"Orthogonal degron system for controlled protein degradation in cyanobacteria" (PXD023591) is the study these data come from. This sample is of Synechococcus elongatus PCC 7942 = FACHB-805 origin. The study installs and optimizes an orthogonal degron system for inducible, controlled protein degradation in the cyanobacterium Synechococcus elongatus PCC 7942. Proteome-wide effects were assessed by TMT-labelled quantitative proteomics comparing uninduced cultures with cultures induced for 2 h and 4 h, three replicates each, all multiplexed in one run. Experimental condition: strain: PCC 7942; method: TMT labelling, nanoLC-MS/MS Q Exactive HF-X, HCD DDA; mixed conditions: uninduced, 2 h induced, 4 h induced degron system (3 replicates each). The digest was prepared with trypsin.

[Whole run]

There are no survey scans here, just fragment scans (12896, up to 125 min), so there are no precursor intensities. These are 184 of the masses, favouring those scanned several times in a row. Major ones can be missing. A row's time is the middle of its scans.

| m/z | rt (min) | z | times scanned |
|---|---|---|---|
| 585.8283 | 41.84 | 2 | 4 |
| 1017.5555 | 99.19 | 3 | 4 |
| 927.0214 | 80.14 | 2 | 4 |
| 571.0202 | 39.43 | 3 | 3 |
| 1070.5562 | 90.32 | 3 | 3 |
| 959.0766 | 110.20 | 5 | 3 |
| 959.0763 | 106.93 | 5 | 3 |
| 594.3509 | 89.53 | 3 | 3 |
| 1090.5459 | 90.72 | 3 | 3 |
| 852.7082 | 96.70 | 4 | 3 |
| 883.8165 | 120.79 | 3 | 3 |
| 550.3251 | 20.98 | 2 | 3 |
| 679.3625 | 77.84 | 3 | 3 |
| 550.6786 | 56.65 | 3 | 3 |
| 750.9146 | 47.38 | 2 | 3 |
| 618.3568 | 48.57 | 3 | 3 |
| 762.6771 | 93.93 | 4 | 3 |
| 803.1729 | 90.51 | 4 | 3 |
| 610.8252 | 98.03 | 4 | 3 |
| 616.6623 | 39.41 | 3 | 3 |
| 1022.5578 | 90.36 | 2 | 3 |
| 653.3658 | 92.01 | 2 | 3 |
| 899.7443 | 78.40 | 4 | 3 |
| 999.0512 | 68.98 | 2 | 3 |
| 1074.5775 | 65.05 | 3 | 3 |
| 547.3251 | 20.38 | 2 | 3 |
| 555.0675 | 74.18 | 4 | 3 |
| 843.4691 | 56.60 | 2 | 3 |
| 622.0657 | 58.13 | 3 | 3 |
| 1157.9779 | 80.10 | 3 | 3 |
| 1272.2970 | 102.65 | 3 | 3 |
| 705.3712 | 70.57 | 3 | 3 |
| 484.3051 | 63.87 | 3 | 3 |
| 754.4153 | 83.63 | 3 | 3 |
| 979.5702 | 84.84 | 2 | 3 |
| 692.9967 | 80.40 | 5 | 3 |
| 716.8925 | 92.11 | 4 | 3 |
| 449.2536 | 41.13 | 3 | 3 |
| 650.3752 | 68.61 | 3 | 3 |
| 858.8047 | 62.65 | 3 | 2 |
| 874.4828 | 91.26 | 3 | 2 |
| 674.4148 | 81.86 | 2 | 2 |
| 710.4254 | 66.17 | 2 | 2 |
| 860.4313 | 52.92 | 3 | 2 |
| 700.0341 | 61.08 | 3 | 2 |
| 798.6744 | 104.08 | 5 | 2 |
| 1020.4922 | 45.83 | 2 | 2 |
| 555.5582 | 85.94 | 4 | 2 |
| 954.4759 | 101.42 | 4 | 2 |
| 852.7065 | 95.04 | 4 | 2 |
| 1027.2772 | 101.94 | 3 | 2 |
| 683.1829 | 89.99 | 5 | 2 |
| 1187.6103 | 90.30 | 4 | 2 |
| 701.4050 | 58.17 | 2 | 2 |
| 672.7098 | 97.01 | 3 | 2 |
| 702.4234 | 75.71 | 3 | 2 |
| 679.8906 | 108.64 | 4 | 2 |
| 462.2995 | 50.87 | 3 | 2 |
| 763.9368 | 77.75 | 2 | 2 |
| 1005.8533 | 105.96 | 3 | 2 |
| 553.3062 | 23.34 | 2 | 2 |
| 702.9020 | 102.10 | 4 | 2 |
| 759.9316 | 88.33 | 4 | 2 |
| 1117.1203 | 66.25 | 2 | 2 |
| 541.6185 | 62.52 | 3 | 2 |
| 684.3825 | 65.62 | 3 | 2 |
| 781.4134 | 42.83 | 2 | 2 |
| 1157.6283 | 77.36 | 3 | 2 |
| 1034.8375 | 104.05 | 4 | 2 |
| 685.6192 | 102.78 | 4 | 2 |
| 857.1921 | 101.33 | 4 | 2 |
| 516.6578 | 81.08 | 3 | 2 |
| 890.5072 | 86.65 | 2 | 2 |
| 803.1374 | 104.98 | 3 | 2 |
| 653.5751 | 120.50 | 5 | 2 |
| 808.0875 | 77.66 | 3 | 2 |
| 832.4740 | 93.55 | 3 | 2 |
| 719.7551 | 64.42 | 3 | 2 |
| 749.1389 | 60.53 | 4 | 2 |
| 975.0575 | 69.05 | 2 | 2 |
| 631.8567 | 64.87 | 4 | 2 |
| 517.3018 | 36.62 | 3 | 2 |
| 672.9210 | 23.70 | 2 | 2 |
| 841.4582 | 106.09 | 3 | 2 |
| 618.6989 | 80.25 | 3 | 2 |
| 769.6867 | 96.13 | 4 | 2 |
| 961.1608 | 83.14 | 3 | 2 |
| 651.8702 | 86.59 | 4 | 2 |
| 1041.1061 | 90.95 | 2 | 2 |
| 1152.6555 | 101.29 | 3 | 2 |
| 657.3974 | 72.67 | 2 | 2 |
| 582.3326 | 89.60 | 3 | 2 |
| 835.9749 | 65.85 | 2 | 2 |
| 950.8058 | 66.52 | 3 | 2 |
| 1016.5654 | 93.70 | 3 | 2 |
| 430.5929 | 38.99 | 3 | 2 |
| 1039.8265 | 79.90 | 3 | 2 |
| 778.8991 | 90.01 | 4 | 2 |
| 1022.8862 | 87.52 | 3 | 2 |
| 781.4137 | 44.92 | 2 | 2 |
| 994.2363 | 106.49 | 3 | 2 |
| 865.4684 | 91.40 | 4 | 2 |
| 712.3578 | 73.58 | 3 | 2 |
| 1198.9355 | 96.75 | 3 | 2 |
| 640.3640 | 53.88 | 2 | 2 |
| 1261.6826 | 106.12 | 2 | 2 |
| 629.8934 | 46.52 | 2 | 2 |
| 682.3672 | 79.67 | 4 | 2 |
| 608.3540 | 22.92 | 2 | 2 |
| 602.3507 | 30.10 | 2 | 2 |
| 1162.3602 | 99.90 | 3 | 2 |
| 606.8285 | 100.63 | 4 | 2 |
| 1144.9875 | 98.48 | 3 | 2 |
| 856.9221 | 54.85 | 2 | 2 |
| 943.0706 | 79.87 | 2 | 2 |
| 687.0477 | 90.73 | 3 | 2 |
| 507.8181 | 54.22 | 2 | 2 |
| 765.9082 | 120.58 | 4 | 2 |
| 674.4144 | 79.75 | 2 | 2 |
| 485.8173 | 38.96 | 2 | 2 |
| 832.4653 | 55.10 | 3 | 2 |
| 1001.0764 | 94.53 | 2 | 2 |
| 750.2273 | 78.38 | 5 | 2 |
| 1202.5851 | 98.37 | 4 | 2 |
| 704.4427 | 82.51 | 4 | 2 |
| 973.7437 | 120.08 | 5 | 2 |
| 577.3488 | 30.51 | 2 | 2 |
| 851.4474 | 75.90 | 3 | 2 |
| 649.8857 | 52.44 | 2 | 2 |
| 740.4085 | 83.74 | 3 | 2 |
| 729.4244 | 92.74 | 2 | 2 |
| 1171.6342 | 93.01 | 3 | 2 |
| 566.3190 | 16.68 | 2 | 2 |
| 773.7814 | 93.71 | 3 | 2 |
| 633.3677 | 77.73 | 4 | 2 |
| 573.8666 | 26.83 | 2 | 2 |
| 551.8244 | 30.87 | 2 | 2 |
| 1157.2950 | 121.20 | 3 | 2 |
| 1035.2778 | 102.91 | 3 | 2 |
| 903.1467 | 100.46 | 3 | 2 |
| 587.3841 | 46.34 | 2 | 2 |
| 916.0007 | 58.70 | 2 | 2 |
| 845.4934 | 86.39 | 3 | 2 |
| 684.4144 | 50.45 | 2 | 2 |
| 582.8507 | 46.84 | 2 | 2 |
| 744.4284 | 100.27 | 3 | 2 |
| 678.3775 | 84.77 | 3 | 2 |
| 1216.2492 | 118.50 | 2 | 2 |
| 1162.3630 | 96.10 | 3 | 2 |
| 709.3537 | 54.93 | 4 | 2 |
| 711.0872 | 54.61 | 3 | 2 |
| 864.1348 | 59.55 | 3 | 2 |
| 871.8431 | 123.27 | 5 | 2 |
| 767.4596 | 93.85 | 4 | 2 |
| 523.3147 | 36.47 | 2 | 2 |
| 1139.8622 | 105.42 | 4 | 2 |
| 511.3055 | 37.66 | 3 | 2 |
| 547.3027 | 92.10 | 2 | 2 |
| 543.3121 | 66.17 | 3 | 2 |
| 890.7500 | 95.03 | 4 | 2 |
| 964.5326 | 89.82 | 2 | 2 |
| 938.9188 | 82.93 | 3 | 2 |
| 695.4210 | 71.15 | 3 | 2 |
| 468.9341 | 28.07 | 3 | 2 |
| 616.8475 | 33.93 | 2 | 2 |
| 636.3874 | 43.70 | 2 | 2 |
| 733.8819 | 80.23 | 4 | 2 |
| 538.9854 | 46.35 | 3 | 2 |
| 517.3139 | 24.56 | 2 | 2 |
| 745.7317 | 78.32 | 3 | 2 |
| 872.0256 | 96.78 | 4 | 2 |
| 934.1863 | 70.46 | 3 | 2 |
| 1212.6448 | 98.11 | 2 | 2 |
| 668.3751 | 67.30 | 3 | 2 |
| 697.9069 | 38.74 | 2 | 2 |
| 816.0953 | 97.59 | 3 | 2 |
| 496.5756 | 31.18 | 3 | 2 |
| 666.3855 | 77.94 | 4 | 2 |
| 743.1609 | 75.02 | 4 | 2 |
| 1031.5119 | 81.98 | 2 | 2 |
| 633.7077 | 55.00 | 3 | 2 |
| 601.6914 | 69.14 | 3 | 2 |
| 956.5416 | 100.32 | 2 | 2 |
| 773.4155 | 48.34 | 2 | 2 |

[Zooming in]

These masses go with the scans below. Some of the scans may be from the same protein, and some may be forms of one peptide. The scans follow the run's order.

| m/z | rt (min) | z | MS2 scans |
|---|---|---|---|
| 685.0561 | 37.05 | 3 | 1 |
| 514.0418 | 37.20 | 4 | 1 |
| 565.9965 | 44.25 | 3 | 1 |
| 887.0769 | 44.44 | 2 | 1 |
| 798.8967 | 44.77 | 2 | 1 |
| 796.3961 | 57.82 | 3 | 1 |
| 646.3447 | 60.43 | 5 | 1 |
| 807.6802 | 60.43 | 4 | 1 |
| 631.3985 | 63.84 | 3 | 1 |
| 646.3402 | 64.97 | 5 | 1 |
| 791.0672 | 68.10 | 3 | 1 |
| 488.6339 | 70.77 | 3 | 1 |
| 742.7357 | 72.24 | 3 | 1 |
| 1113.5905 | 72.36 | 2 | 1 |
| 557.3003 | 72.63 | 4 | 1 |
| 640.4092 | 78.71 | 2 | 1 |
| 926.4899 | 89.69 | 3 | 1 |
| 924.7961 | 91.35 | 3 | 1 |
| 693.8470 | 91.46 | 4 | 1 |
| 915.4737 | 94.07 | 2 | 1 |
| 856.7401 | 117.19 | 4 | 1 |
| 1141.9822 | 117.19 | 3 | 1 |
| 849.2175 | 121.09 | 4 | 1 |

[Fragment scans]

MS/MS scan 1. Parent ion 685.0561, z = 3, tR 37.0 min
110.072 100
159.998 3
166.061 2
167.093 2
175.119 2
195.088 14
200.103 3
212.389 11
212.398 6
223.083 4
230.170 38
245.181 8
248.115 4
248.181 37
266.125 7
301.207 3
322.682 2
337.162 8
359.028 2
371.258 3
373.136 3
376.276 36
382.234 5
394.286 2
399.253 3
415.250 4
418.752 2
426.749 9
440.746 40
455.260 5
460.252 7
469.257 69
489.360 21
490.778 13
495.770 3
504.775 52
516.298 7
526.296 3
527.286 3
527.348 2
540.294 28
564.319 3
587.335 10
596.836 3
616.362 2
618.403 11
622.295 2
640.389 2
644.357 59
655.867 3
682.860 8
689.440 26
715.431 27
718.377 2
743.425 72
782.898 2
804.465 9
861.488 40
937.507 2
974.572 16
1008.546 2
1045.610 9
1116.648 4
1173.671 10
Candidates:
- [+229.1629]-ANTAGVHGAALGDAEIK[+229.1629] (confident)
Protein: Transketolase (Synpcc7942_0538, Q31QU9)
Marked peaks: 110.072 imm H, 167.093 HG-CO internal, 195.088 HG internal, 200.103 GAA internal, 230.170 tag ion, 245.181 y2(2+), 266.125 HGA internal, 301.207 b1, 337.162 HGAA internal, 373.136 GDAE internal, 376.276 y1, 415.250 b2, 440.746 b7(2+), 460.252 b8-H2O(2+), 469.257 b8(2+), 489.360 y2, 495.770 b9-H2O(2+), 504.775 b9(2+), 516.298 b3, 540.294 b10(2+), 587.335 b4, 596.836 b11(2+), 616.362 a5, 618.403 y3, 644.357 b5, 655.867 y11(2+), 682.860 b13(2+), 689.440 y4, 715.431 a6, 718.377 b14(2+), 743.425 b6, 782.898 b15(2+), 804.465 y5, 861.488 y6, 937.507 b8, 974.572 y7, 1008.546 b9, 1045.610 y8, 1116.648 y9, 1173.671 y10

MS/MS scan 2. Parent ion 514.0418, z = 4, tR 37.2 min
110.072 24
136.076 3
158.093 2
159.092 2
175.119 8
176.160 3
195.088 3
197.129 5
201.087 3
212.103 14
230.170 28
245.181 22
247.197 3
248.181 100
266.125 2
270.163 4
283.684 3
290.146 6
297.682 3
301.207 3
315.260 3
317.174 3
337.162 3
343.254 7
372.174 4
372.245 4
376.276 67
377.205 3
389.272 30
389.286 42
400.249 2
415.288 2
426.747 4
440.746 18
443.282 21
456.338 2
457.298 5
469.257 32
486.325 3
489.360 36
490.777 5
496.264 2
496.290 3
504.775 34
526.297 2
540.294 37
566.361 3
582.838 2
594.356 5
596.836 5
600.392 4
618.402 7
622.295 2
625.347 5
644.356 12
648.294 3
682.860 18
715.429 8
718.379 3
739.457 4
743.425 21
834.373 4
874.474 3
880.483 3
Same neutral mass as scan 1, in a different charge state and at about the same time. The peaks in common include scan 1's b10(2+), b11(2+), b13(2+), b14(2+), y1, y2, y2(2+) and y3.
Candidates:
- [+229.1629]-ANTAGVHGAALGDAEIK[+229.1629] (confident)
Protein: Transketolase (Synpcc7942_0538, Q31QU9)
Marked peaks: 110.072 imm H, 195.088 HG internal, 201.087 AE internal, 230.170 tag ion, 245.181 y2(2+), 266.125 HGA internal, 301.207 b1, 337.162 HGAA internal, 376.276 y1, 440.746 b7(2+), 469.257 b8(2+), 489.360 y2, 496.264 b9-NH3(2+), 504.775 b9(2+), 540.294 b10(2+), 596.836 b11(2+), 600.392 y3-H2O, 618.402 y3, 625.347 b12(2+), 644.356 b5, 682.860 b13(2+), 715.429 a6, 718.379 b14(2+), 743.425 b6, 880.483 b7

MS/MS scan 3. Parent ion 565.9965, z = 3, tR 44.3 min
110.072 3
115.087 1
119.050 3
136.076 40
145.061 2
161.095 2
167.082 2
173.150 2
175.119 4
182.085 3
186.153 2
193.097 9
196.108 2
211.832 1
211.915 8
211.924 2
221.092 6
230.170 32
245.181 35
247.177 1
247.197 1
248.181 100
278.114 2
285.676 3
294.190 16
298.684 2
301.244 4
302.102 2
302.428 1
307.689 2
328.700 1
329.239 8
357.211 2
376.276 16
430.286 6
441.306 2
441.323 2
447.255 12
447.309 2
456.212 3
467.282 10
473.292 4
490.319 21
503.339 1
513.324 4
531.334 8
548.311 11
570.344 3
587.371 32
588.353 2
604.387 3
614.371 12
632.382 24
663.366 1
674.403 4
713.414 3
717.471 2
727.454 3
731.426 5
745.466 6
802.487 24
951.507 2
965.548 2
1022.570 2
Candidates:
- [+229.1629]-VTTTIGYGSPNK[+229.1629] (confident)
Protein: Transketolase (Synpcc7942_0538, Q31QU9)
Marked peaks: 136.076 imm Y, 145.061 GS internal, 193.097 GY-CO internal, 221.092 GY internal, 230.170 tag ion, 278.114 GYG internal, 285.676 y3-NH3(2+), 294.190 y3(2+), 301.244 a1, 328.700 y4-H2O(2+), 329.239 b1, 357.211 y5-H2O(2+), 376.276 y1, 430.286 b2, 473.292 y2-NH3, 490.319 y2, 503.339 a3, 513.324 b3-H2O, 531.334 b3, 570.344 y3-NH3, 587.371 y3, 604.387 a4, 614.371 b4-H2O, 632.382 b4, 674.403 y4, 713.414 y5-H2O, 717.471 a5, 727.454 b5-H2O, 731.426 y5, 745.466 b5, 802.487 b6, 951.507 y7, 965.548 b7, 1022.570 b8

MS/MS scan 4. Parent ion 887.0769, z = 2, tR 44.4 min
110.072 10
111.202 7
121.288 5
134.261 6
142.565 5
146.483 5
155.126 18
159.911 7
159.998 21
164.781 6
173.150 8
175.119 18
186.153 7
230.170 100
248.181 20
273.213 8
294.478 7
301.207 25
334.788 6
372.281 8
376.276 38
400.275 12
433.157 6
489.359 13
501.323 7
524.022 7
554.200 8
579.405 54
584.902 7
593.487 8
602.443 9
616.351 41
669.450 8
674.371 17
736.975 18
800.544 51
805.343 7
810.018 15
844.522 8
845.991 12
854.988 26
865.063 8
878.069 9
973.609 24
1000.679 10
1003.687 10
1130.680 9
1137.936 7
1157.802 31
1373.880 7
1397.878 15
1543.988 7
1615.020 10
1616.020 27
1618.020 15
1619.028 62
Candidates:
- [+229.1629]-AVTDK[+229.1629]PTLIK[+229.1629] (confident)
Protein: Transketolase (Synpcc7942_0538, Q31QU9)
Marked peaks: 230.170 tag ion, 273.213 a1, 301.207 b1, 372.281 a2, 376.276 y1, 400.275 b2, 489.359 y2, 501.323 b3, 579.405 y6(2+), 602.443 y3, 616.351 b4, 669.450 K[+229.1629]PTL internal, 736.975 y9(2+), 800.544 y5, 878.069 parent-H2O(2+), 973.609 b5, 1157.802 y6, 1373.880 y8, 1397.878 b9

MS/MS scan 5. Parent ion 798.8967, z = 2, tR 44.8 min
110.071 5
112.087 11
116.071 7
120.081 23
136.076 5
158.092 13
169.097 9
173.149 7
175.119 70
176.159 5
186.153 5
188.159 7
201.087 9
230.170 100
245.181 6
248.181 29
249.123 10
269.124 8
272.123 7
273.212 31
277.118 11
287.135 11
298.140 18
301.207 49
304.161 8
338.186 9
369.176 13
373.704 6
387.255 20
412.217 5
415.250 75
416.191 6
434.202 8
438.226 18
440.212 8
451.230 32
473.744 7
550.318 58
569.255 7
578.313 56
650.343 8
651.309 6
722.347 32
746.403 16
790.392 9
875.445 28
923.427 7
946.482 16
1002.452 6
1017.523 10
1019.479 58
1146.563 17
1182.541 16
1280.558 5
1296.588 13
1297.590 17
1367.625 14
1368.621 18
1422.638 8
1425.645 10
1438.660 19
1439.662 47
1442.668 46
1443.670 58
Candidates:
- [+229.1629]-ANYPAEAAEFER (confident)
Protein: Transketolase (Synpcc7942_0538, Q31QU9)
Marked peaks: 112.087 imm R-NH3, 120.081 imm F, 136.076 imm Y, 158.092 y1-NH3, 169.097 PA internal, 175.119 y1, 201.087 AE internal, 230.170 tag ion, 249.123 EF-CO internal, 272.123 AEA internal, 273.212 a1, 277.118 EF internal, 287.135 y2-NH3, 298.140 PAE internal, 301.207 b1, 304.161 y2, 369.176 PAEA internal, 387.255 a2, 415.250 b2, 434.202 y3-NH3, 440.212 PAEAA internal, 451.230 y3, 550.318 a3, 569.255 PAEAAE internal, 578.313 b3, 651.309 y5, 722.347 y6, 746.403 b5, 875.445 b6, 946.482 b7, 1002.452 y9-NH3, 1017.523 b8, 1019.479 y9, 1146.563 b9, 1182.541 y10, 1296.588 y11, 1297.590 y11+i

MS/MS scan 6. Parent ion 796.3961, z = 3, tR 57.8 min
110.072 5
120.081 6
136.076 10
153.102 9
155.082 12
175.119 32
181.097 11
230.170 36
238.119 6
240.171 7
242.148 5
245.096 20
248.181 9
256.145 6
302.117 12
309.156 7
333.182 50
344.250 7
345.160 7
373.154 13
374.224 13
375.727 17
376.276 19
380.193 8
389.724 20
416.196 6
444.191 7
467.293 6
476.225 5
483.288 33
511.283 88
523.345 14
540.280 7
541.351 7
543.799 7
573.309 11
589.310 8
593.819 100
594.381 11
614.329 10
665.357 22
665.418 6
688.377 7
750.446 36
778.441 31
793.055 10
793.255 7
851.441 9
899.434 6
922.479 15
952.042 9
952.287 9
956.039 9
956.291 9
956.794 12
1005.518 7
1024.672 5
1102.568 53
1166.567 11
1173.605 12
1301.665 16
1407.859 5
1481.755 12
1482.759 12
Candidates:
- [+229.1629]-SGHPGLPM[+15.9949]GAAPM[+15.9949]AYVLWDR (confident)
Protein: Transketolase (Synpcc7942_0538, Q31QU9)
Marked peaks: 110.072 imm H, 136.076 imm Y, 175.119 y1, 230.170 tag ion, 256.145 b3(2+), 302.117 PM[+15.9949]G internal, 333.182 b5(2+), 373.154 PM[+15.9949]GA internal, 374.224 b2, 389.724 b6(2+), 444.191 PM[+15.9949]GAA internal, 476.225 y3, 483.288 a3, 511.283 b3, 540.280 b9(2+), 589.310 y4, 665.357 b5, 688.377 y5, 750.446 a6, 778.441 b6, 851.441 y6, 922.479 y7, 1005.518 y8-CH4SO, 1102.568 y9-CH4SO, 1166.567 y9, 1173.605 y10-CH4SO, 1301.665 y12-CH4SO

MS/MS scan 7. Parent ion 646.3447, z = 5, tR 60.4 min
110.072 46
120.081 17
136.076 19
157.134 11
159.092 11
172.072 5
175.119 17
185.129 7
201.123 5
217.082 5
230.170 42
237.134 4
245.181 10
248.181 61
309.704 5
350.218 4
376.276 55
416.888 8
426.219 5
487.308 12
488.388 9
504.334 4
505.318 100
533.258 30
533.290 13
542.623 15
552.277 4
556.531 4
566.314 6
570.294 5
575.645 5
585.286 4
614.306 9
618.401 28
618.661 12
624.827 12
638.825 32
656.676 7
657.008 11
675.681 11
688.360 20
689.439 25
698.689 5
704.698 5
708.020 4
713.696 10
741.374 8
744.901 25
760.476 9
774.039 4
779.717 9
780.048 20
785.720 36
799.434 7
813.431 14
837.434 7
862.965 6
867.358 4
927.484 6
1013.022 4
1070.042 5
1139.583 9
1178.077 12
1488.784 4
Candidates:
- [+229.1629]-RFEAYGWHVLHVENGNTDLAAIEK[+229.1629] (confident)
Protein: Transketolase (Synpcc7942_0538, Q31QU9)
Marked peaks: 110.072 imm H, 120.081 imm F, 136.076 imm Y, 157.134 LA-CO internal, 159.092 imm W, 172.072 NG internal, 185.129 LA internal, 217.082 TD internal, 230.170 tag ion, 237.134 HV internal, 309.704 y3(2+), 350.218 HVL internal, 376.276 y1, 426.219 b8(3+), 487.308 y2-H2O, 505.318 y2, 542.623 b11(3+), 570.294 b7(2+), 575.645 b12(3+), 618.401 y3, 618.661 b13(3+), 638.825 b8(2+), 656.676 b14(3+), 657.008 b14(3+)+i, 675.681 b15(3+), 688.360 b9(2+), 689.439 y4, 713.696 b16(3+), 744.901 b10(2+), 760.476 y5, 785.720 b18(3+), 813.431 b11(2+), 862.965 b12(2+), 927.484 b13(2+), 1013.022 b15(2+), 1070.042 b16(2+), 1139.583 b7, 1178.077 b18(2+), 1488.784 b10

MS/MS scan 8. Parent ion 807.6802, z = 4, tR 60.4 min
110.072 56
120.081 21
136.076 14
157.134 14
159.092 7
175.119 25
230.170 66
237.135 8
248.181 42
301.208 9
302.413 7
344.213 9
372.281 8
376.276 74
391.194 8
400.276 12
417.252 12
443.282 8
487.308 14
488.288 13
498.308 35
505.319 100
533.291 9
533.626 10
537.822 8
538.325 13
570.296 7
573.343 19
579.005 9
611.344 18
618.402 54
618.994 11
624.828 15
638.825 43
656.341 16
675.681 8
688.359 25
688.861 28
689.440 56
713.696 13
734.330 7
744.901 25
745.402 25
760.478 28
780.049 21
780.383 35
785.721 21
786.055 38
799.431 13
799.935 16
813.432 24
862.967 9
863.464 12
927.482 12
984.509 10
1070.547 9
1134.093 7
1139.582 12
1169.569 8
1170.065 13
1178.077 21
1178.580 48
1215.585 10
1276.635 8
Same neutral mass as scan 7, at another charge and at about the same time. Recurring here: scan 7's b16(3+), b18(2+), b18(3+), y1, y2, y3, y4 and y5.
Candidates:
- [+229.1629]-RFEAYGWHVLHVENGNTDLAAIEK[+229.1629] (confident)
Protein: Transketolase (Synpcc7942_0538, Q31QU9)
Marked peaks: 110.072 imm H, 120.081 imm F, 136.076 imm Y, 159.092 imm W, 230.170 tag ion, 237.135 HV internal, 376.276 y1, 487.308 y2-H2O, 488.288 y2-NH3, 505.319 y2, 570.296 b7(2+), 618.402 y3, 638.825 b8(2+), 675.681 b15(3+), 688.359 b9(2+), 688.861 b9(2+)+i, 689.440 y4, 713.696 b16(3+), 744.901 b10(2+), 745.402 b10(2+)+i, 760.478 y5, 785.721 b18(3+), 786.055 b18(3+)+i, 813.432 b11(2+), 862.967 b12(2+), 863.464 b12(2+)+i, 927.482 b13(2+), 984.509 b14(2+), 1139.582 b7, 1169.569 b18-NH3(2+), 1170.065 b18-NH3(2+)+i, 1178.077 b18(2+), 1178.580 b18(2+)+i, 1276.635 b8

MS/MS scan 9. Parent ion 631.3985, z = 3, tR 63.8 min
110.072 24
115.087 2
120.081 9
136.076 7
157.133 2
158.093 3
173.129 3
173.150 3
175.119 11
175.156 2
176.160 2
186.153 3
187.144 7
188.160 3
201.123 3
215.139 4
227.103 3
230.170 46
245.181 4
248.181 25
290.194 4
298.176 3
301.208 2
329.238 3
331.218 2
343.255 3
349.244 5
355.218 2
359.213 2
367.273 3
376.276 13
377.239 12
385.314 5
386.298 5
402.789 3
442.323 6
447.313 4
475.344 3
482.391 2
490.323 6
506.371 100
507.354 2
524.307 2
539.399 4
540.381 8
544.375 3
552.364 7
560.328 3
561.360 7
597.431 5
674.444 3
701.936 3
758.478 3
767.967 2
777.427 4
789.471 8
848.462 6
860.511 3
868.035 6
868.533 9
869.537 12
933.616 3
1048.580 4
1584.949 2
Candidates:
- [+229.1629]-FLAIDAVEK[+229.1629]AK[+229.1629] (confident)
Protein: Transketolase (Synpcc7942_0538, Q31QU9)
Marked peaks: 120.081 imm F, 230.170 tag ion, 349.244 a1, 376.276 y1, 377.239 b1, 402.789 y3(2+), 447.313 y2, 490.323 b2, 552.364 y6(2+), 561.360 b3, 674.444 b4, 701.936 y9(2+), 758.478 y10(2+), 789.471 b5, 860.511 b6, 933.616 y4

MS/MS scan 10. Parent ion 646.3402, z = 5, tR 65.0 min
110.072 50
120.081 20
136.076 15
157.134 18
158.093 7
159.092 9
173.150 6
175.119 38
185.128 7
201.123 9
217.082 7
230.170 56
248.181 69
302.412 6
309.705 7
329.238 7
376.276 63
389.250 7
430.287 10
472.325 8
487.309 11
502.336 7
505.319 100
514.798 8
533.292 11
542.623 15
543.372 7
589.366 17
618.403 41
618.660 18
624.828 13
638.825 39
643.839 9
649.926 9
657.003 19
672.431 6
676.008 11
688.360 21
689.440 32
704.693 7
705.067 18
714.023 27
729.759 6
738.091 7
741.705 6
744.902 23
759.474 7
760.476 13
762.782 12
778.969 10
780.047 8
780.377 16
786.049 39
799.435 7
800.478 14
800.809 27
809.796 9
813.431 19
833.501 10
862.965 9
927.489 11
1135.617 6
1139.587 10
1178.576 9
Same precursor as scan 7, but 5 min later. Recurring here: scan 7's b13(2+), b13(3+), y1, y2, y3, y3(2+), y4 and y5.
Candidates:
- [+229.1629]-RFEAYGWHVLHVENGNTDLAAIEK[+229.1629] (probable)
Protein: Transketolase (Synpcc7942_0538, Q31QU9)
Marked peaks: 110.072 imm H, 120.081 imm F, 136.076 imm Y, 157.134 LA-CO internal, 159.092 imm W, 185.128 LA internal, 217.082 TD internal, 230.170 tag ion, 309.705 y3(2+), 376.276 y1, 487.309 y2-H2O, 505.319 y2, 542.623 b11(3+), 618.403 y3, 618.660 b13(3+), 638.825 b8(2+), 688.360 b9(2+), 689.440 y4, 744.902 b10(2+), 760.476 y5, 813.431 b11(2+), 862.965 b12(2+), 927.489 b13(2+), 1139.587 b7

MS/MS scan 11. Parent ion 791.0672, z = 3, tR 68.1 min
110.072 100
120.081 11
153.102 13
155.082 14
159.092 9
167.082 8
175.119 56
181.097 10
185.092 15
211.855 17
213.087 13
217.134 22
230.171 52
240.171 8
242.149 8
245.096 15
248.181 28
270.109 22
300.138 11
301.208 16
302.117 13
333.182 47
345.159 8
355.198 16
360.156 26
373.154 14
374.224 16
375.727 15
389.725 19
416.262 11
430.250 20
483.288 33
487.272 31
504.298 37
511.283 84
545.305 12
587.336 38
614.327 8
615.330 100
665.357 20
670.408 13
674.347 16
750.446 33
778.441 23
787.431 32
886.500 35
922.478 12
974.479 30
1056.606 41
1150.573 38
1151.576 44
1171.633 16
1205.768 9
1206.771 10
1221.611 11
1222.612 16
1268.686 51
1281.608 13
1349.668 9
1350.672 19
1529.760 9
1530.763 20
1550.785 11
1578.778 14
Relative to scan 6, this peptide measures about 15.99 Da lighter. The peaks in common include that scan's b2, b3, b5, b5(2+), b6, b6(2+), y1 and y7.
Candidates:
- [+229.1629]-SGHPGLPM[+15.9949]GAAPMAYVLWDR (probable)
Protein: Transketolase (Synpcc7942_0538, Q31QU9)
Marked peaks: 110.072 imm H, 159.092 imm W, 175.119 y1, 230.171 tag ion, 300.138 APM internal, 302.117 PM[+15.9949]G internal, 333.182 b5(2+), 373.154 PM[+15.9949]GA internal, 374.224 b2, 389.725 b6(2+), 483.288 a3, 511.283 b3, 665.357 b5, 750.446 a6, 778.441 b6, 922.478 y7, 1349.668 y12, 1529.760 y14-CH4SO

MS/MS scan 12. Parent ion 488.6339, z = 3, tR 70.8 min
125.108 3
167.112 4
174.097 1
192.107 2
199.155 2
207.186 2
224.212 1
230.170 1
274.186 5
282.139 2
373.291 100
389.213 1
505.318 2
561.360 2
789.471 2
Relative to scan 9, the neutral mass is about 428.29 Da lighter. The peaks in common include scan 9's b3 and b5. Moved by the same mass: that scan's y4 to 505.318 (y2 here).
Candidates:
- [+229.1629]-FLAIDAVEK[+229.1629] (probable)
Protein: Transketolase (Synpcc7942_0538, Q31QU9)
Marked peaks: 230.170 tag ion, 505.318 y2, 561.360 b3, 789.471 b5

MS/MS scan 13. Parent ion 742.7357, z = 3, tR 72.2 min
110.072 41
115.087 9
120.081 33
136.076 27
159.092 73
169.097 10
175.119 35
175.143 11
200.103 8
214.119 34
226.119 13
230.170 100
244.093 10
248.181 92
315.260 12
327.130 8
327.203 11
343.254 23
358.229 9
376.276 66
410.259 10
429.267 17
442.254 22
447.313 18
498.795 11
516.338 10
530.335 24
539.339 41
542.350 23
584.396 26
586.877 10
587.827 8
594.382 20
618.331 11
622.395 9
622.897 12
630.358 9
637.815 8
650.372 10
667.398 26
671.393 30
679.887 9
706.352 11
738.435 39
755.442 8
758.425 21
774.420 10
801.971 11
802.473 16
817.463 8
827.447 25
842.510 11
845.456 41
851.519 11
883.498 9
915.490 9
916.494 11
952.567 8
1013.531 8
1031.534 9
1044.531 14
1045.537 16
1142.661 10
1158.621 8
Candidates:
- [+229.1629]-GAALESSWNETLAQYK[+229.1629] (confident)
Protein: Transketolase (Synpcc7942_0538, Q31QU9)
Marked peaks: 136.076 imm Y, 159.092 imm W, 230.170 tag ion, 358.229 b2, 376.276 y1, 429.267 b3, 539.339 y2, 542.350 b4, 650.372 y3-NH3, 667.398 y3, 671.393 b5, 738.435 y4, 758.425 b6, 817.463 a7, 827.447 b7-H2O, 845.456 b7, 851.519 y5, 952.567 y6, 1013.531 b8-H2O, 1031.534 b8

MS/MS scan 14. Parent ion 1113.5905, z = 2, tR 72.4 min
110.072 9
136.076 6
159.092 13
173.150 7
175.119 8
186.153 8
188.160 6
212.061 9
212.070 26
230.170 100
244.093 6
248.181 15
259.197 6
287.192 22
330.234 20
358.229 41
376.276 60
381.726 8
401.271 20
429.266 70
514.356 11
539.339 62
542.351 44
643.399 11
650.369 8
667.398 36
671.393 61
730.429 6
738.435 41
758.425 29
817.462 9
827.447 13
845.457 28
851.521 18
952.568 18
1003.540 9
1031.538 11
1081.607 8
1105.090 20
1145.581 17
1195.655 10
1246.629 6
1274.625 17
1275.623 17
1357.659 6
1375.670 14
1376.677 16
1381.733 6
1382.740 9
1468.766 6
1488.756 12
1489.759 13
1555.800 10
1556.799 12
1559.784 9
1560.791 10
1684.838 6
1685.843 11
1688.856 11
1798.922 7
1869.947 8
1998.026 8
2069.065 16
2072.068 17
Same neutral mass as scan 13, in a different charge state and at about the same time. Recurring here: that scan's b7, b8, y1, y2, y3, y4, y5 and y6.
Candidates:
- [+229.1629]-GAALESSWNETLAQYK[+229.1629] (confident)
Protein: Transketolase (Synpcc7942_0538, Q31QU9)
Marked peaks: 136.076 imm Y, 159.092 imm W, 230.170 tag ion, 244.093 NE internal, 259.197 a1, 287.192 b1, 330.234 a2, 358.229 b2, 376.276 y1, 401.271 a3, 429.266 b3, 514.356 a4, 539.339 y2, 542.351 b4, 643.399 a5, 650.369 y3-NH3, 667.398 y3, 671.393 b5, 730.429 a6, 738.435 y4, 758.425 b6, 817.462 a7, 827.447 b7-H2O, 845.457 b7, 851.521 y5, 952.568 y6, 1003.540 a8, 1031.538 b8, 1081.607 y7, 1105.090 parent-NH3(2+), 1145.581 b9, 1195.655 y8, 1246.629 a10, 1274.625 b10, 1275.623 b10+i, 1357.659 b11-H2O, 1375.670 b11, 1376.677 b11+i, 1381.733 y9, 1382.740 y9+i, 1468.766 y10, 1488.756 b12, 1489.759 b12+i, 1555.800 y11, 1556.799 y11+i, 1559.784 b13, 1560.791 b13+i, 1684.838 y12, 1685.843 y12+i

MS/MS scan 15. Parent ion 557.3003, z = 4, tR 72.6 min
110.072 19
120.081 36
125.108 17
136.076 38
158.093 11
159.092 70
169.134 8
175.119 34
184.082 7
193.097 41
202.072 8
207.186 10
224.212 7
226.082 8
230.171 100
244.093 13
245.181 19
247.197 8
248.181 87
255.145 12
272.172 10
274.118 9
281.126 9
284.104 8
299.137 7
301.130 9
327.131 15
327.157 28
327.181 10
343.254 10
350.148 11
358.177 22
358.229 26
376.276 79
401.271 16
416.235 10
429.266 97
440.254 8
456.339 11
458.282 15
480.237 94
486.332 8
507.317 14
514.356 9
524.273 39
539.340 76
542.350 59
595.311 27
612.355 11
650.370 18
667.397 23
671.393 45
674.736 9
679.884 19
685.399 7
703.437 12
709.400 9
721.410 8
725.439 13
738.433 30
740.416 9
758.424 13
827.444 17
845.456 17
Same neutral mass as scan 14, in a different charge state and at about the same time. Shared peaks include scan 14's b4, b5, b6, b7, y1, y2, y3 and y4.
Candidates:
- [+229.1629]-GAALESSWNETLAQYK[+229.1629] (confident)
Protein: Transketolase (Synpcc7942_0538, Q31QU9)
Marked peaks: 136.076 imm Y, 159.092 imm W, 226.082 NE-H2O internal, 230.171 tag ion, 244.093 NE internal, 274.118 SW internal, 301.130 WN internal, 358.229 b2, 376.276 y1, 401.271 a3, 429.266 b3, 514.356 a4, 539.340 y2, 542.350 b4, 650.370 y3-NH3, 667.397 y3, 671.393 b5, 721.410 y4-NH3, 738.433 y4, 740.416 b6-H2O, 758.424 b6, 827.444 b7-H2O, 845.456 b7

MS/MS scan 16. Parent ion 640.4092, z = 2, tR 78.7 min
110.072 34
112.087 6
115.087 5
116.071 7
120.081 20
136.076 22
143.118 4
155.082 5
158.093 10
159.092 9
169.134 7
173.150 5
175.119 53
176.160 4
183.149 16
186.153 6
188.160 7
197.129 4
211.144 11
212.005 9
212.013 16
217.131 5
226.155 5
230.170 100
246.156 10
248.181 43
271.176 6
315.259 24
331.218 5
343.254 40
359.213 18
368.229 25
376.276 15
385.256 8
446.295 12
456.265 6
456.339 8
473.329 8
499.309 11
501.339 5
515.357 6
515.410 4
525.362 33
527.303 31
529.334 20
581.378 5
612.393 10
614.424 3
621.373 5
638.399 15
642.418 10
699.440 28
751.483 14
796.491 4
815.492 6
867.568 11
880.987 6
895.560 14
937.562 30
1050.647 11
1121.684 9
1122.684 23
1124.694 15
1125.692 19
Candidates:
- [+229.1629]-LWLGPVPIR (confident)
Protein: Coenzyme Q-binding protein COQ10 START domain-containing protein (SEA0015, Q935Y1)
Marked peaks: 112.087 imm R-NH3, 158.093 y1-NH3, 159.092 imm W, 175.119 y1, 230.170 tag ion, 271.176 y2-NH3, 315.259 a1, 343.254 b1, 368.229 y3-NH3, 385.256 y3, 501.339 a2, 529.334 b2, 581.378 y5, 614.424 a3, 621.373 y6-NH3, 638.399 y6, 642.418 b3, 699.440 b4, 751.483 y7, 796.491 b5, 867.568 a6, 895.560 b6, 937.562 y8

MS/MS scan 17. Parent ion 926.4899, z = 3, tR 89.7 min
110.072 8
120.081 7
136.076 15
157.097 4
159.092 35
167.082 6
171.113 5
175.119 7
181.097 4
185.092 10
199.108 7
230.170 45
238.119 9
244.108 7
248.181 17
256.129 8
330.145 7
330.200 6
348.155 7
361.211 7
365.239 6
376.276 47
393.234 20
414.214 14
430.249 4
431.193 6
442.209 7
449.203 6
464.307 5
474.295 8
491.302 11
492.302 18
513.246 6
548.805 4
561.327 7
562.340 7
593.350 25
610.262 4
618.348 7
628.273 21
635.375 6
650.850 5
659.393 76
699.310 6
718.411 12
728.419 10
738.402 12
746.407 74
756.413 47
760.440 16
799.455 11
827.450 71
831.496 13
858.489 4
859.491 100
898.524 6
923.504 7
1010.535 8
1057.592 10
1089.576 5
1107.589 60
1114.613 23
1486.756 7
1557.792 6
Candidates:
- [+229.1629]-MLSGQLPTGWADALPSYTPADK[+229.1629] (confident)
Protein: Transketolase (Synpcc7942_0538, Q31QU9)
Marked peaks: 136.076 imm Y, 157.097 PS-CO internal, 159.092 imm W, 167.082 PS-H2O internal, 171.113 PT-CO internal, 181.097 PT-H2O internal, 185.092 PS internal, 199.108 PT internal, 230.170 tag ion, 238.119 PTG-H2O internal, 244.108 GW internal, 256.129 PTG internal, 330.145 PSY-H2O internal, 330.200 y4(2+), 348.155 PSY internal, 361.211 b1, 376.276 y1, 442.209 PTGW internal, 449.203 PSYT internal, 474.295 b2, 491.302 y2, 513.246 PTGWA internal, 561.327 b3, 562.340 y3, 618.348 b4, 628.273 PTGWAD internal, 659.393 y4, 718.411 a5, 746.407 b5, 760.440 y5, 831.496 a6, 859.491 b6, 923.504 y6, 1010.535 y7, 1057.592 b8, 1089.576 y8-H2O, 1107.589 y8, 1114.613 b9, 1486.756 b12, 1557.792 b13

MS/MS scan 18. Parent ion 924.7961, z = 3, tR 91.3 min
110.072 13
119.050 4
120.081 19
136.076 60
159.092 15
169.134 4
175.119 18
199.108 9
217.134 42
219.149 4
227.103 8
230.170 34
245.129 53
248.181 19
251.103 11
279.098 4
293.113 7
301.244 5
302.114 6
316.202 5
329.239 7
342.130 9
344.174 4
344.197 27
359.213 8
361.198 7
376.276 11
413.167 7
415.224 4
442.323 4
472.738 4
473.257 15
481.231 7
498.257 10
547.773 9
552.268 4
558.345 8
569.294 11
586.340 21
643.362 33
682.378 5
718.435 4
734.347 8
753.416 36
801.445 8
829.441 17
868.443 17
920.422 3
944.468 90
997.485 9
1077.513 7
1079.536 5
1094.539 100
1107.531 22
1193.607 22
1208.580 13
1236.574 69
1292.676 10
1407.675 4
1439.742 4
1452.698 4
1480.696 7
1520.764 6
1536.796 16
Candidates:
- [+229.1629]-ENLGWDYEPFVVPEDALAHWR (confident)
Protein: Transketolase (Synpcc7942_0538, Q31QU9)
Marked peaks: 110.072 imm H, 120.081 imm F, 136.076 imm Y, 159.092 imm W, 175.119 y1, 199.108 EP-CO internal, 217.134 PF-CO internal, 227.103 EP internal, 230.170 tag ion, 245.129 PF internal, 251.103 DY-CO internal, 279.098 DY internal, 293.113 YE internal, 302.114 WD internal, 342.130 PED internal, 344.174 y2-NH3, 344.197 PFV internal, 359.213 b1, 361.198 y2, 413.167 PEDA internal, 473.257 b2, 481.231 y3-NH3, 498.257 y3, 547.773 y9(2+), 552.268 y4-NH3, 558.345 a3, 569.294 y4, 586.340 b3, 643.362 b4, 682.378 y5, 753.416 y6, 801.445 a5, 829.441 b5, 868.443 y7, 944.468 b6, 997.485 y8, 1077.513 y9-NH3, 1079.536 a7, 1094.539 y9, 1107.531 b7, 1193.607 y10, 1208.580 a8, 1236.574 b8, 1292.676 y11, 1439.742 y12, 1452.698 a10, 1480.696 b10, 1536.796 y13

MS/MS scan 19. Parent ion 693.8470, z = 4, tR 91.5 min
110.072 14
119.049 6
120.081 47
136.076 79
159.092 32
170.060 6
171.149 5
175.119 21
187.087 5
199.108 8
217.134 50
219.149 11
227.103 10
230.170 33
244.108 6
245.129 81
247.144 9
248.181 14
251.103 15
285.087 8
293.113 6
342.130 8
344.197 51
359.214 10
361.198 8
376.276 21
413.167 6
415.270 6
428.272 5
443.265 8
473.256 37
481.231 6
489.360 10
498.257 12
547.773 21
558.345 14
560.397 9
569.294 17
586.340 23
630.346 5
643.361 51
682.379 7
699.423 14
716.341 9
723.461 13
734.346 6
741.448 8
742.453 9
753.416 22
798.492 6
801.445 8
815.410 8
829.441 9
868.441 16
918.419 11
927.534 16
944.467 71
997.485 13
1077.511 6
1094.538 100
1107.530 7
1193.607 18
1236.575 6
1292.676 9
The same neutral mass as scan 18, at another charge and at about the same time. The peaks in common include that scan's y5, y6, y7, y8, y9, y9(2+), y10 and y11.
Candidates:
- [+229.1629]-ENLGWDYEPFVVPEDALAHWR (confident)
Protein: Transketolase (Synpcc7942_0538, Q31QU9)
Marked peaks: 110.072 imm H, 120.081 imm F, 136.076 imm Y, 159.092 imm W, 175.119 y1, 199.108 EP-CO internal, 217.134 PF-CO internal, 219.149 FV-CO internal, 227.103 EP internal, 230.170 tag ion, 244.108 GW internal, 245.129 PF internal, 247.144 FV internal, 293.113 YE internal, 342.130 PED internal, 344.197 PFV internal, 359.214 b1, 361.198 y2, 413.167 PEDA internal, 443.265 PFVV internal, 473.256 b2, 481.231 y3-NH3, 498.257 y3, 547.773 y9(2+), 558.345 a3, 569.294 y4, 586.340 b3, 643.361 b4, 682.379 y5, 753.416 y6, 801.445 a5, 829.441 b5, 868.441 y7, 944.467 b6, 997.485 y8, 1077.511 y9-NH3, 1094.538 y9, 1107.530 b7, 1193.607 y10, 1236.575 b8, 1292.676 y11
Probable co-eluting peptide: [+229.1629]-NILEVEFQGVYALK[+229.1629] (3+), giving 376.276 y1, 489.360 y2, 560.397 y3, 699.423 b4, 723.461 y4, 798.492 b5, 927.534 b6

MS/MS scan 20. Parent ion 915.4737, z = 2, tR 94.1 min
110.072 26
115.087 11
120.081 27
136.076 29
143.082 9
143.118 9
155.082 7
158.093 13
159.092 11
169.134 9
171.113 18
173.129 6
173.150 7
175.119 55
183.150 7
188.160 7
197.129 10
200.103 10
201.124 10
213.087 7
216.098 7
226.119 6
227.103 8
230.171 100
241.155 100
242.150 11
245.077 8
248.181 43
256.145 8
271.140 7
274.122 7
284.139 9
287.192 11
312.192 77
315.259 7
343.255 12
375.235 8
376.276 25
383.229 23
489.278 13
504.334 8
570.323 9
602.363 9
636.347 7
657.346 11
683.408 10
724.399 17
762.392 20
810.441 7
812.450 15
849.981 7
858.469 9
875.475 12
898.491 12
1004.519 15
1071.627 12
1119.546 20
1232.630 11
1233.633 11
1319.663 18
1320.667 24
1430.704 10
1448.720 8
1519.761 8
Candidates:
- [+42.0106]-VVAAQSLDELC[+57.0215]INSIR (confident)
Protein: Transketolase (Synpcc7942_0538, Q31QU9)
Marked peaks: 158.093 y1-NH3, 175.119 y1, 241.155 b2, 242.150 VAA internal, 271.140 AAQ internal, 312.192 b3, 375.235 y3, 383.229 b4, 489.278 y4, 602.363 y5, 762.392 y6, 875.475 y7, 1004.519 y8, 1119.546 y9, 1232.630 y10, 1233.633 y10+i, 1319.663 y11, 1320.667 y11+i, 1430.704 y12-NH3

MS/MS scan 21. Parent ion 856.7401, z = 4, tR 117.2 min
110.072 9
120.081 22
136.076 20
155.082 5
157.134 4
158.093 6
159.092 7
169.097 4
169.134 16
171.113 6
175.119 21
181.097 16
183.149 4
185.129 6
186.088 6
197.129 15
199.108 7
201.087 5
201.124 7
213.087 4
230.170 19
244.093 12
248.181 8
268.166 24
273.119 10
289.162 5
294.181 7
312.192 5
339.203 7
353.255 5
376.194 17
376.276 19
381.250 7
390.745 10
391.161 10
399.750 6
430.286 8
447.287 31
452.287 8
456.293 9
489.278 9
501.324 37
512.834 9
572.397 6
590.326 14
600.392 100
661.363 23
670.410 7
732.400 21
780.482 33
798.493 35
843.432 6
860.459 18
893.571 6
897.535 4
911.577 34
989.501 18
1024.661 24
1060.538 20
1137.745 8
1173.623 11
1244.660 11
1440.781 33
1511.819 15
Candidates:
- [+229.1629]-SIAVPTLLISGQFDQIAPVALAEQAATLSNR (probable)
Protein: Esterase-like (Synpcc7942_2527, Q31K62)
Marked peaks: 120.081 imm F, 157.134 IA-CO internal, 158.093 y1-NH3, 169.097 AP internal, 169.134 VP-CO internal, 171.113 AV internal, 175.119 y1, 181.097 PT-H2O internal, 185.129 IA internal, 186.088 GQ internal, 197.129 VP internal, 199.108 PT internal, 201.087 AE internal, 201.124 IS internal, 230.170 tag ion, 244.093 DQ internal, 268.166 AVP internal, 273.119 SGQ internal, 289.162 y2, 294.181 PTL-H2O internal, 312.192 PTL internal, 339.203 APVA internal, 376.194 y3, 381.250 IAVP internal, 391.161 QFD internal, 430.286 b2, 452.287 PVALA internal, 489.278 y4, 501.324 b3, 572.397 a4, 590.326 y5, 600.392 b4, 661.363 y6, 732.400 y7, 780.482 b6-H2O, 798.493 b6, 843.432 y8-NH3, 860.459 y8, 893.571 b7-H2O, 911.577 b7, 989.501 y9, 1024.661 b8, 1060.538 y10, 1137.745 b9, 1173.623 y11, 1244.660 y12, 1440.781 y14, 1511.819 y15

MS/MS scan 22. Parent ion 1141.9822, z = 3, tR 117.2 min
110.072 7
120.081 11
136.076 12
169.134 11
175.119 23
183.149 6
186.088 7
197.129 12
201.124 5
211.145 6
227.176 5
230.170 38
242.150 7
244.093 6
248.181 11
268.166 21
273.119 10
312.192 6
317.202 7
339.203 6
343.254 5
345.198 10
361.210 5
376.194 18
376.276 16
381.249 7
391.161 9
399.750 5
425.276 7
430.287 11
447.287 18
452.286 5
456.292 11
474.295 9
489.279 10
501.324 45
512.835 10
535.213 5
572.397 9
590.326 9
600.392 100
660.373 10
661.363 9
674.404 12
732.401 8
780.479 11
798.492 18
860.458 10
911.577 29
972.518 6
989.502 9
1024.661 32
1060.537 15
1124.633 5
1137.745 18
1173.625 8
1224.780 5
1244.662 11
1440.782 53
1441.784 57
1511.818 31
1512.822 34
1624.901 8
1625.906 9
The same neutral mass as scan 21, in a different charge state and at about the same time. The peaks in common include scan 21's y7, y8, y9, y10, y11, y12, y14 and y15.
Candidates:
- [+229.1629]-SIAVPTLLISGQFDQIAPVALAEQAATLSNR (confident)
Protein: Esterase-like (Synpcc7942_2527, Q31K62)
Marked peaks: 120.081 imm F, 169.134 VP-CO internal, 175.119 y1, 186.088 GQ internal, 197.129 VP internal, 201.124 IS internal, 227.176 LL internal, 230.170 tag ion, 242.150 QI internal, 244.093 DQ internal, 268.166 AVP internal, 273.119 SGQ internal, 312.192 PTL internal, 317.202 b1, 339.203 APVA internal, 376.194 y3, 381.249 IAVP internal, 391.161 QFD internal, 425.276 PTLL internal, 430.287 b2, 452.286 PVALA internal, 489.279 y4, 501.324 b3, 572.397 a4, 590.326 y5, 600.392 b4, 661.363 y6, 732.401 y7, 780.479 b6-H2O, 798.492 b6, 860.458 y8, 911.577 b7, 989.502 y9, 1024.661 b8, 1060.537 y10, 1137.745 b9, 1173.625 y11, 1224.780 b10, 1244.662 y12, 1440.782 y14, 1441.784 y14+i, 1511.818 y15, 1512.822 y15+i, 1624.901 y16, 1625.906 y16+i

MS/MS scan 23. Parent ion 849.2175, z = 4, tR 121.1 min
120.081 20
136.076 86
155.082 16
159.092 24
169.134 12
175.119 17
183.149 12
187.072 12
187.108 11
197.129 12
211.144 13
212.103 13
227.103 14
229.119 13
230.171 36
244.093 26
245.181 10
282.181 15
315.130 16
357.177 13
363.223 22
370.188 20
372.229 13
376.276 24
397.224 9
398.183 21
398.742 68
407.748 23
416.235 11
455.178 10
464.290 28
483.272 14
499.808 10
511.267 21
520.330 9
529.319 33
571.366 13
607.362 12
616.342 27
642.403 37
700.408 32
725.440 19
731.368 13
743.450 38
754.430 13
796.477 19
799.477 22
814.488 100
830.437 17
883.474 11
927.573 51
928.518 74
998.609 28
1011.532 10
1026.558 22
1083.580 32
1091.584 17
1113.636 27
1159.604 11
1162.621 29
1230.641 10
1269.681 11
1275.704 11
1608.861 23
Candidates:
- [+229.1629]-LIDEVEYALPGGWLPELSVGPVVDAQLER (probable)
Protein: Coenzyme Q-binding protein COQ10 START domain-containing protein (SEA0015, Q935Y1)
Marked peaks: 136.076 imm Y, 159.092 imm W, 175.119 y1, 212.103 PGG internal, 230.171 tag ion, 282.181 ALP internal, 315.130 DAQ internal, 397.224 WLP internal, 398.183 PGGW internal, 511.267 PGGWL internal, 571.366 b3, 616.342 y5, 700.408 b4, 731.368 y6, 799.477 b5, 830.437 y7, 928.518 b6, 1011.532 y19(2+), 1026.558 y9, 1083.580 y10, 1091.584 b7, 1162.621 b8, 1269.681 y12, 1275.704 b9, 1608.861 y15

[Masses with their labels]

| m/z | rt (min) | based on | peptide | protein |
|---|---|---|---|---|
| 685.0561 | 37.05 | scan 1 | [+229.1629]-ANTAGVHGAALGDAEIK[+229.1629] | Transketolase (Q31QU9) |
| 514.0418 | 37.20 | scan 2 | [+229.1629]-ANTAGVHGAALGDAEIK[+229.1629] | Transketolase (Q31QU9) |
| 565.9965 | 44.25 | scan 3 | [+229.1629]-VTTTIGYGSPNK[+229.1629] | Transketolase (Q31QU9) |
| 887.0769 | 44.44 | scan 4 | [+229.1629]-AVTDK[+229.1629]PTLIK[+229.1629] | Transketolase (Q31QU9) |
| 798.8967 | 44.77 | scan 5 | [+229.1629]-ANYPAEAAEFER | Transketolase (Q31QU9) |
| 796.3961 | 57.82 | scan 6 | [+229.1629]-SGHPGLPM[+15.9949]GAAPM[+15.9949]AYVLWDR | Transketolase (Q31QU9) |
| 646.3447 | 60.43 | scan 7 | [+229.1629]-RFEAYGWHVLHVENGNTDLAAIEK[+229.1629] | Transketolase (Q31QU9) |
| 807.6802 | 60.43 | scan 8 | [+229.1629]-RFEAYGWHVLHVENGNTDLAAIEK[+229.1629] | Transketolase (Q31QU9) |
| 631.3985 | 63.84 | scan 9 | [+229.1629]-FLAIDAVEK[+229.1629]AK[+229.1629] | Transketolase (Q31QU9) |
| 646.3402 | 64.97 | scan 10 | [+229.1629]-RFEAYGWHVLHVENGNTDLAAIEK[+229.1629] | Transketolase (Q31QU9) |
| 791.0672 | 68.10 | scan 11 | [+229.1629]-SGHPGLPM[+15.9949]GAAPMAYVLWDR | Transketolase (Q31QU9) |
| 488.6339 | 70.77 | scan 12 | [+229.1629]-FLAIDAVEK[+229.1629] | Transketolase (Q31QU9) |
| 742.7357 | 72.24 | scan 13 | [+229.1629]-GAALESSWNETLAQYK[+229.1629] | Transketolase (Q31QU9) |
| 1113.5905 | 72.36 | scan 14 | [+229.1629]-GAALESSWNETLAQYK[+229.1629] | Transketolase (Q31QU9) |
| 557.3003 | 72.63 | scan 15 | [+229.1629]-GAALESSWNETLAQYK[+229.1629] | Transketolase (Q31QU9) |
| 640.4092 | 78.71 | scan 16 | [+229.1629]-LWLGPVPIR | Coenzyme Q-binding protein COQ10 START domain-containing protein (Q935Y1) |
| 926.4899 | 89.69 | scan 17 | [+229.1629]-MLSGQLPTGWADALPSYTPADK[+229.1629] | Transketolase (Q31QU9) |
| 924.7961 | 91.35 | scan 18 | [+229.1629]-ENLGWDYEPFVVPEDALAHWR | Transketolase (Q31QU9) |
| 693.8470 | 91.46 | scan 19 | [+229.1629]-ENLGWDYEPFVVPEDALAHWR | Transketolase (Q31QU9) |
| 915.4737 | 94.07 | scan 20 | [+42.0106]-VVAAQSLDELC[+57.0215]INSIR | Transketolase (Q31QU9) |
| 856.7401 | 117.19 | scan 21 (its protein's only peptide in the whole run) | [+229.1629]-SIAVPTLLISGQFDQIAPVALAEQAATLSNR | Esterase-like (Q31K62) (rests on one peptide) |
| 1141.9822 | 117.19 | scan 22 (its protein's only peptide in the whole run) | [+229.1629]-SIAVPTLLISGQFDQIAPVALAEQAATLSNR | Esterase-like (Q31K62) (rests on one peptide) |
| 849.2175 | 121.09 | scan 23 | [+229.1629]-LIDEVEYALPGGWLPELSVGPVVDAQLER | Coenzyme Q-binding protein COQ10 START domain-containing protein (Q935Y1) |

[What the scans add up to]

- Scans 1, 2, 3, 4, 5, 6, 7, 8, 9, 10, 11, 12, 13, 14, 15, 17, 18, 19 and 20: 12 peptides of Transketolase (Synpcc7942_0538, Q31QU9). These scans cover residues 2-48, 210-233, 240-278, 282-302 and 308-357 of its 668 residues.
- Scans 16 and 23: 2 peptides of Coenzyme Q-binding protein COQ10 START domain-containing protein (SEA0015, Q935Y1). These scans cover residues 56-64 and 106-134 of its 167 residues.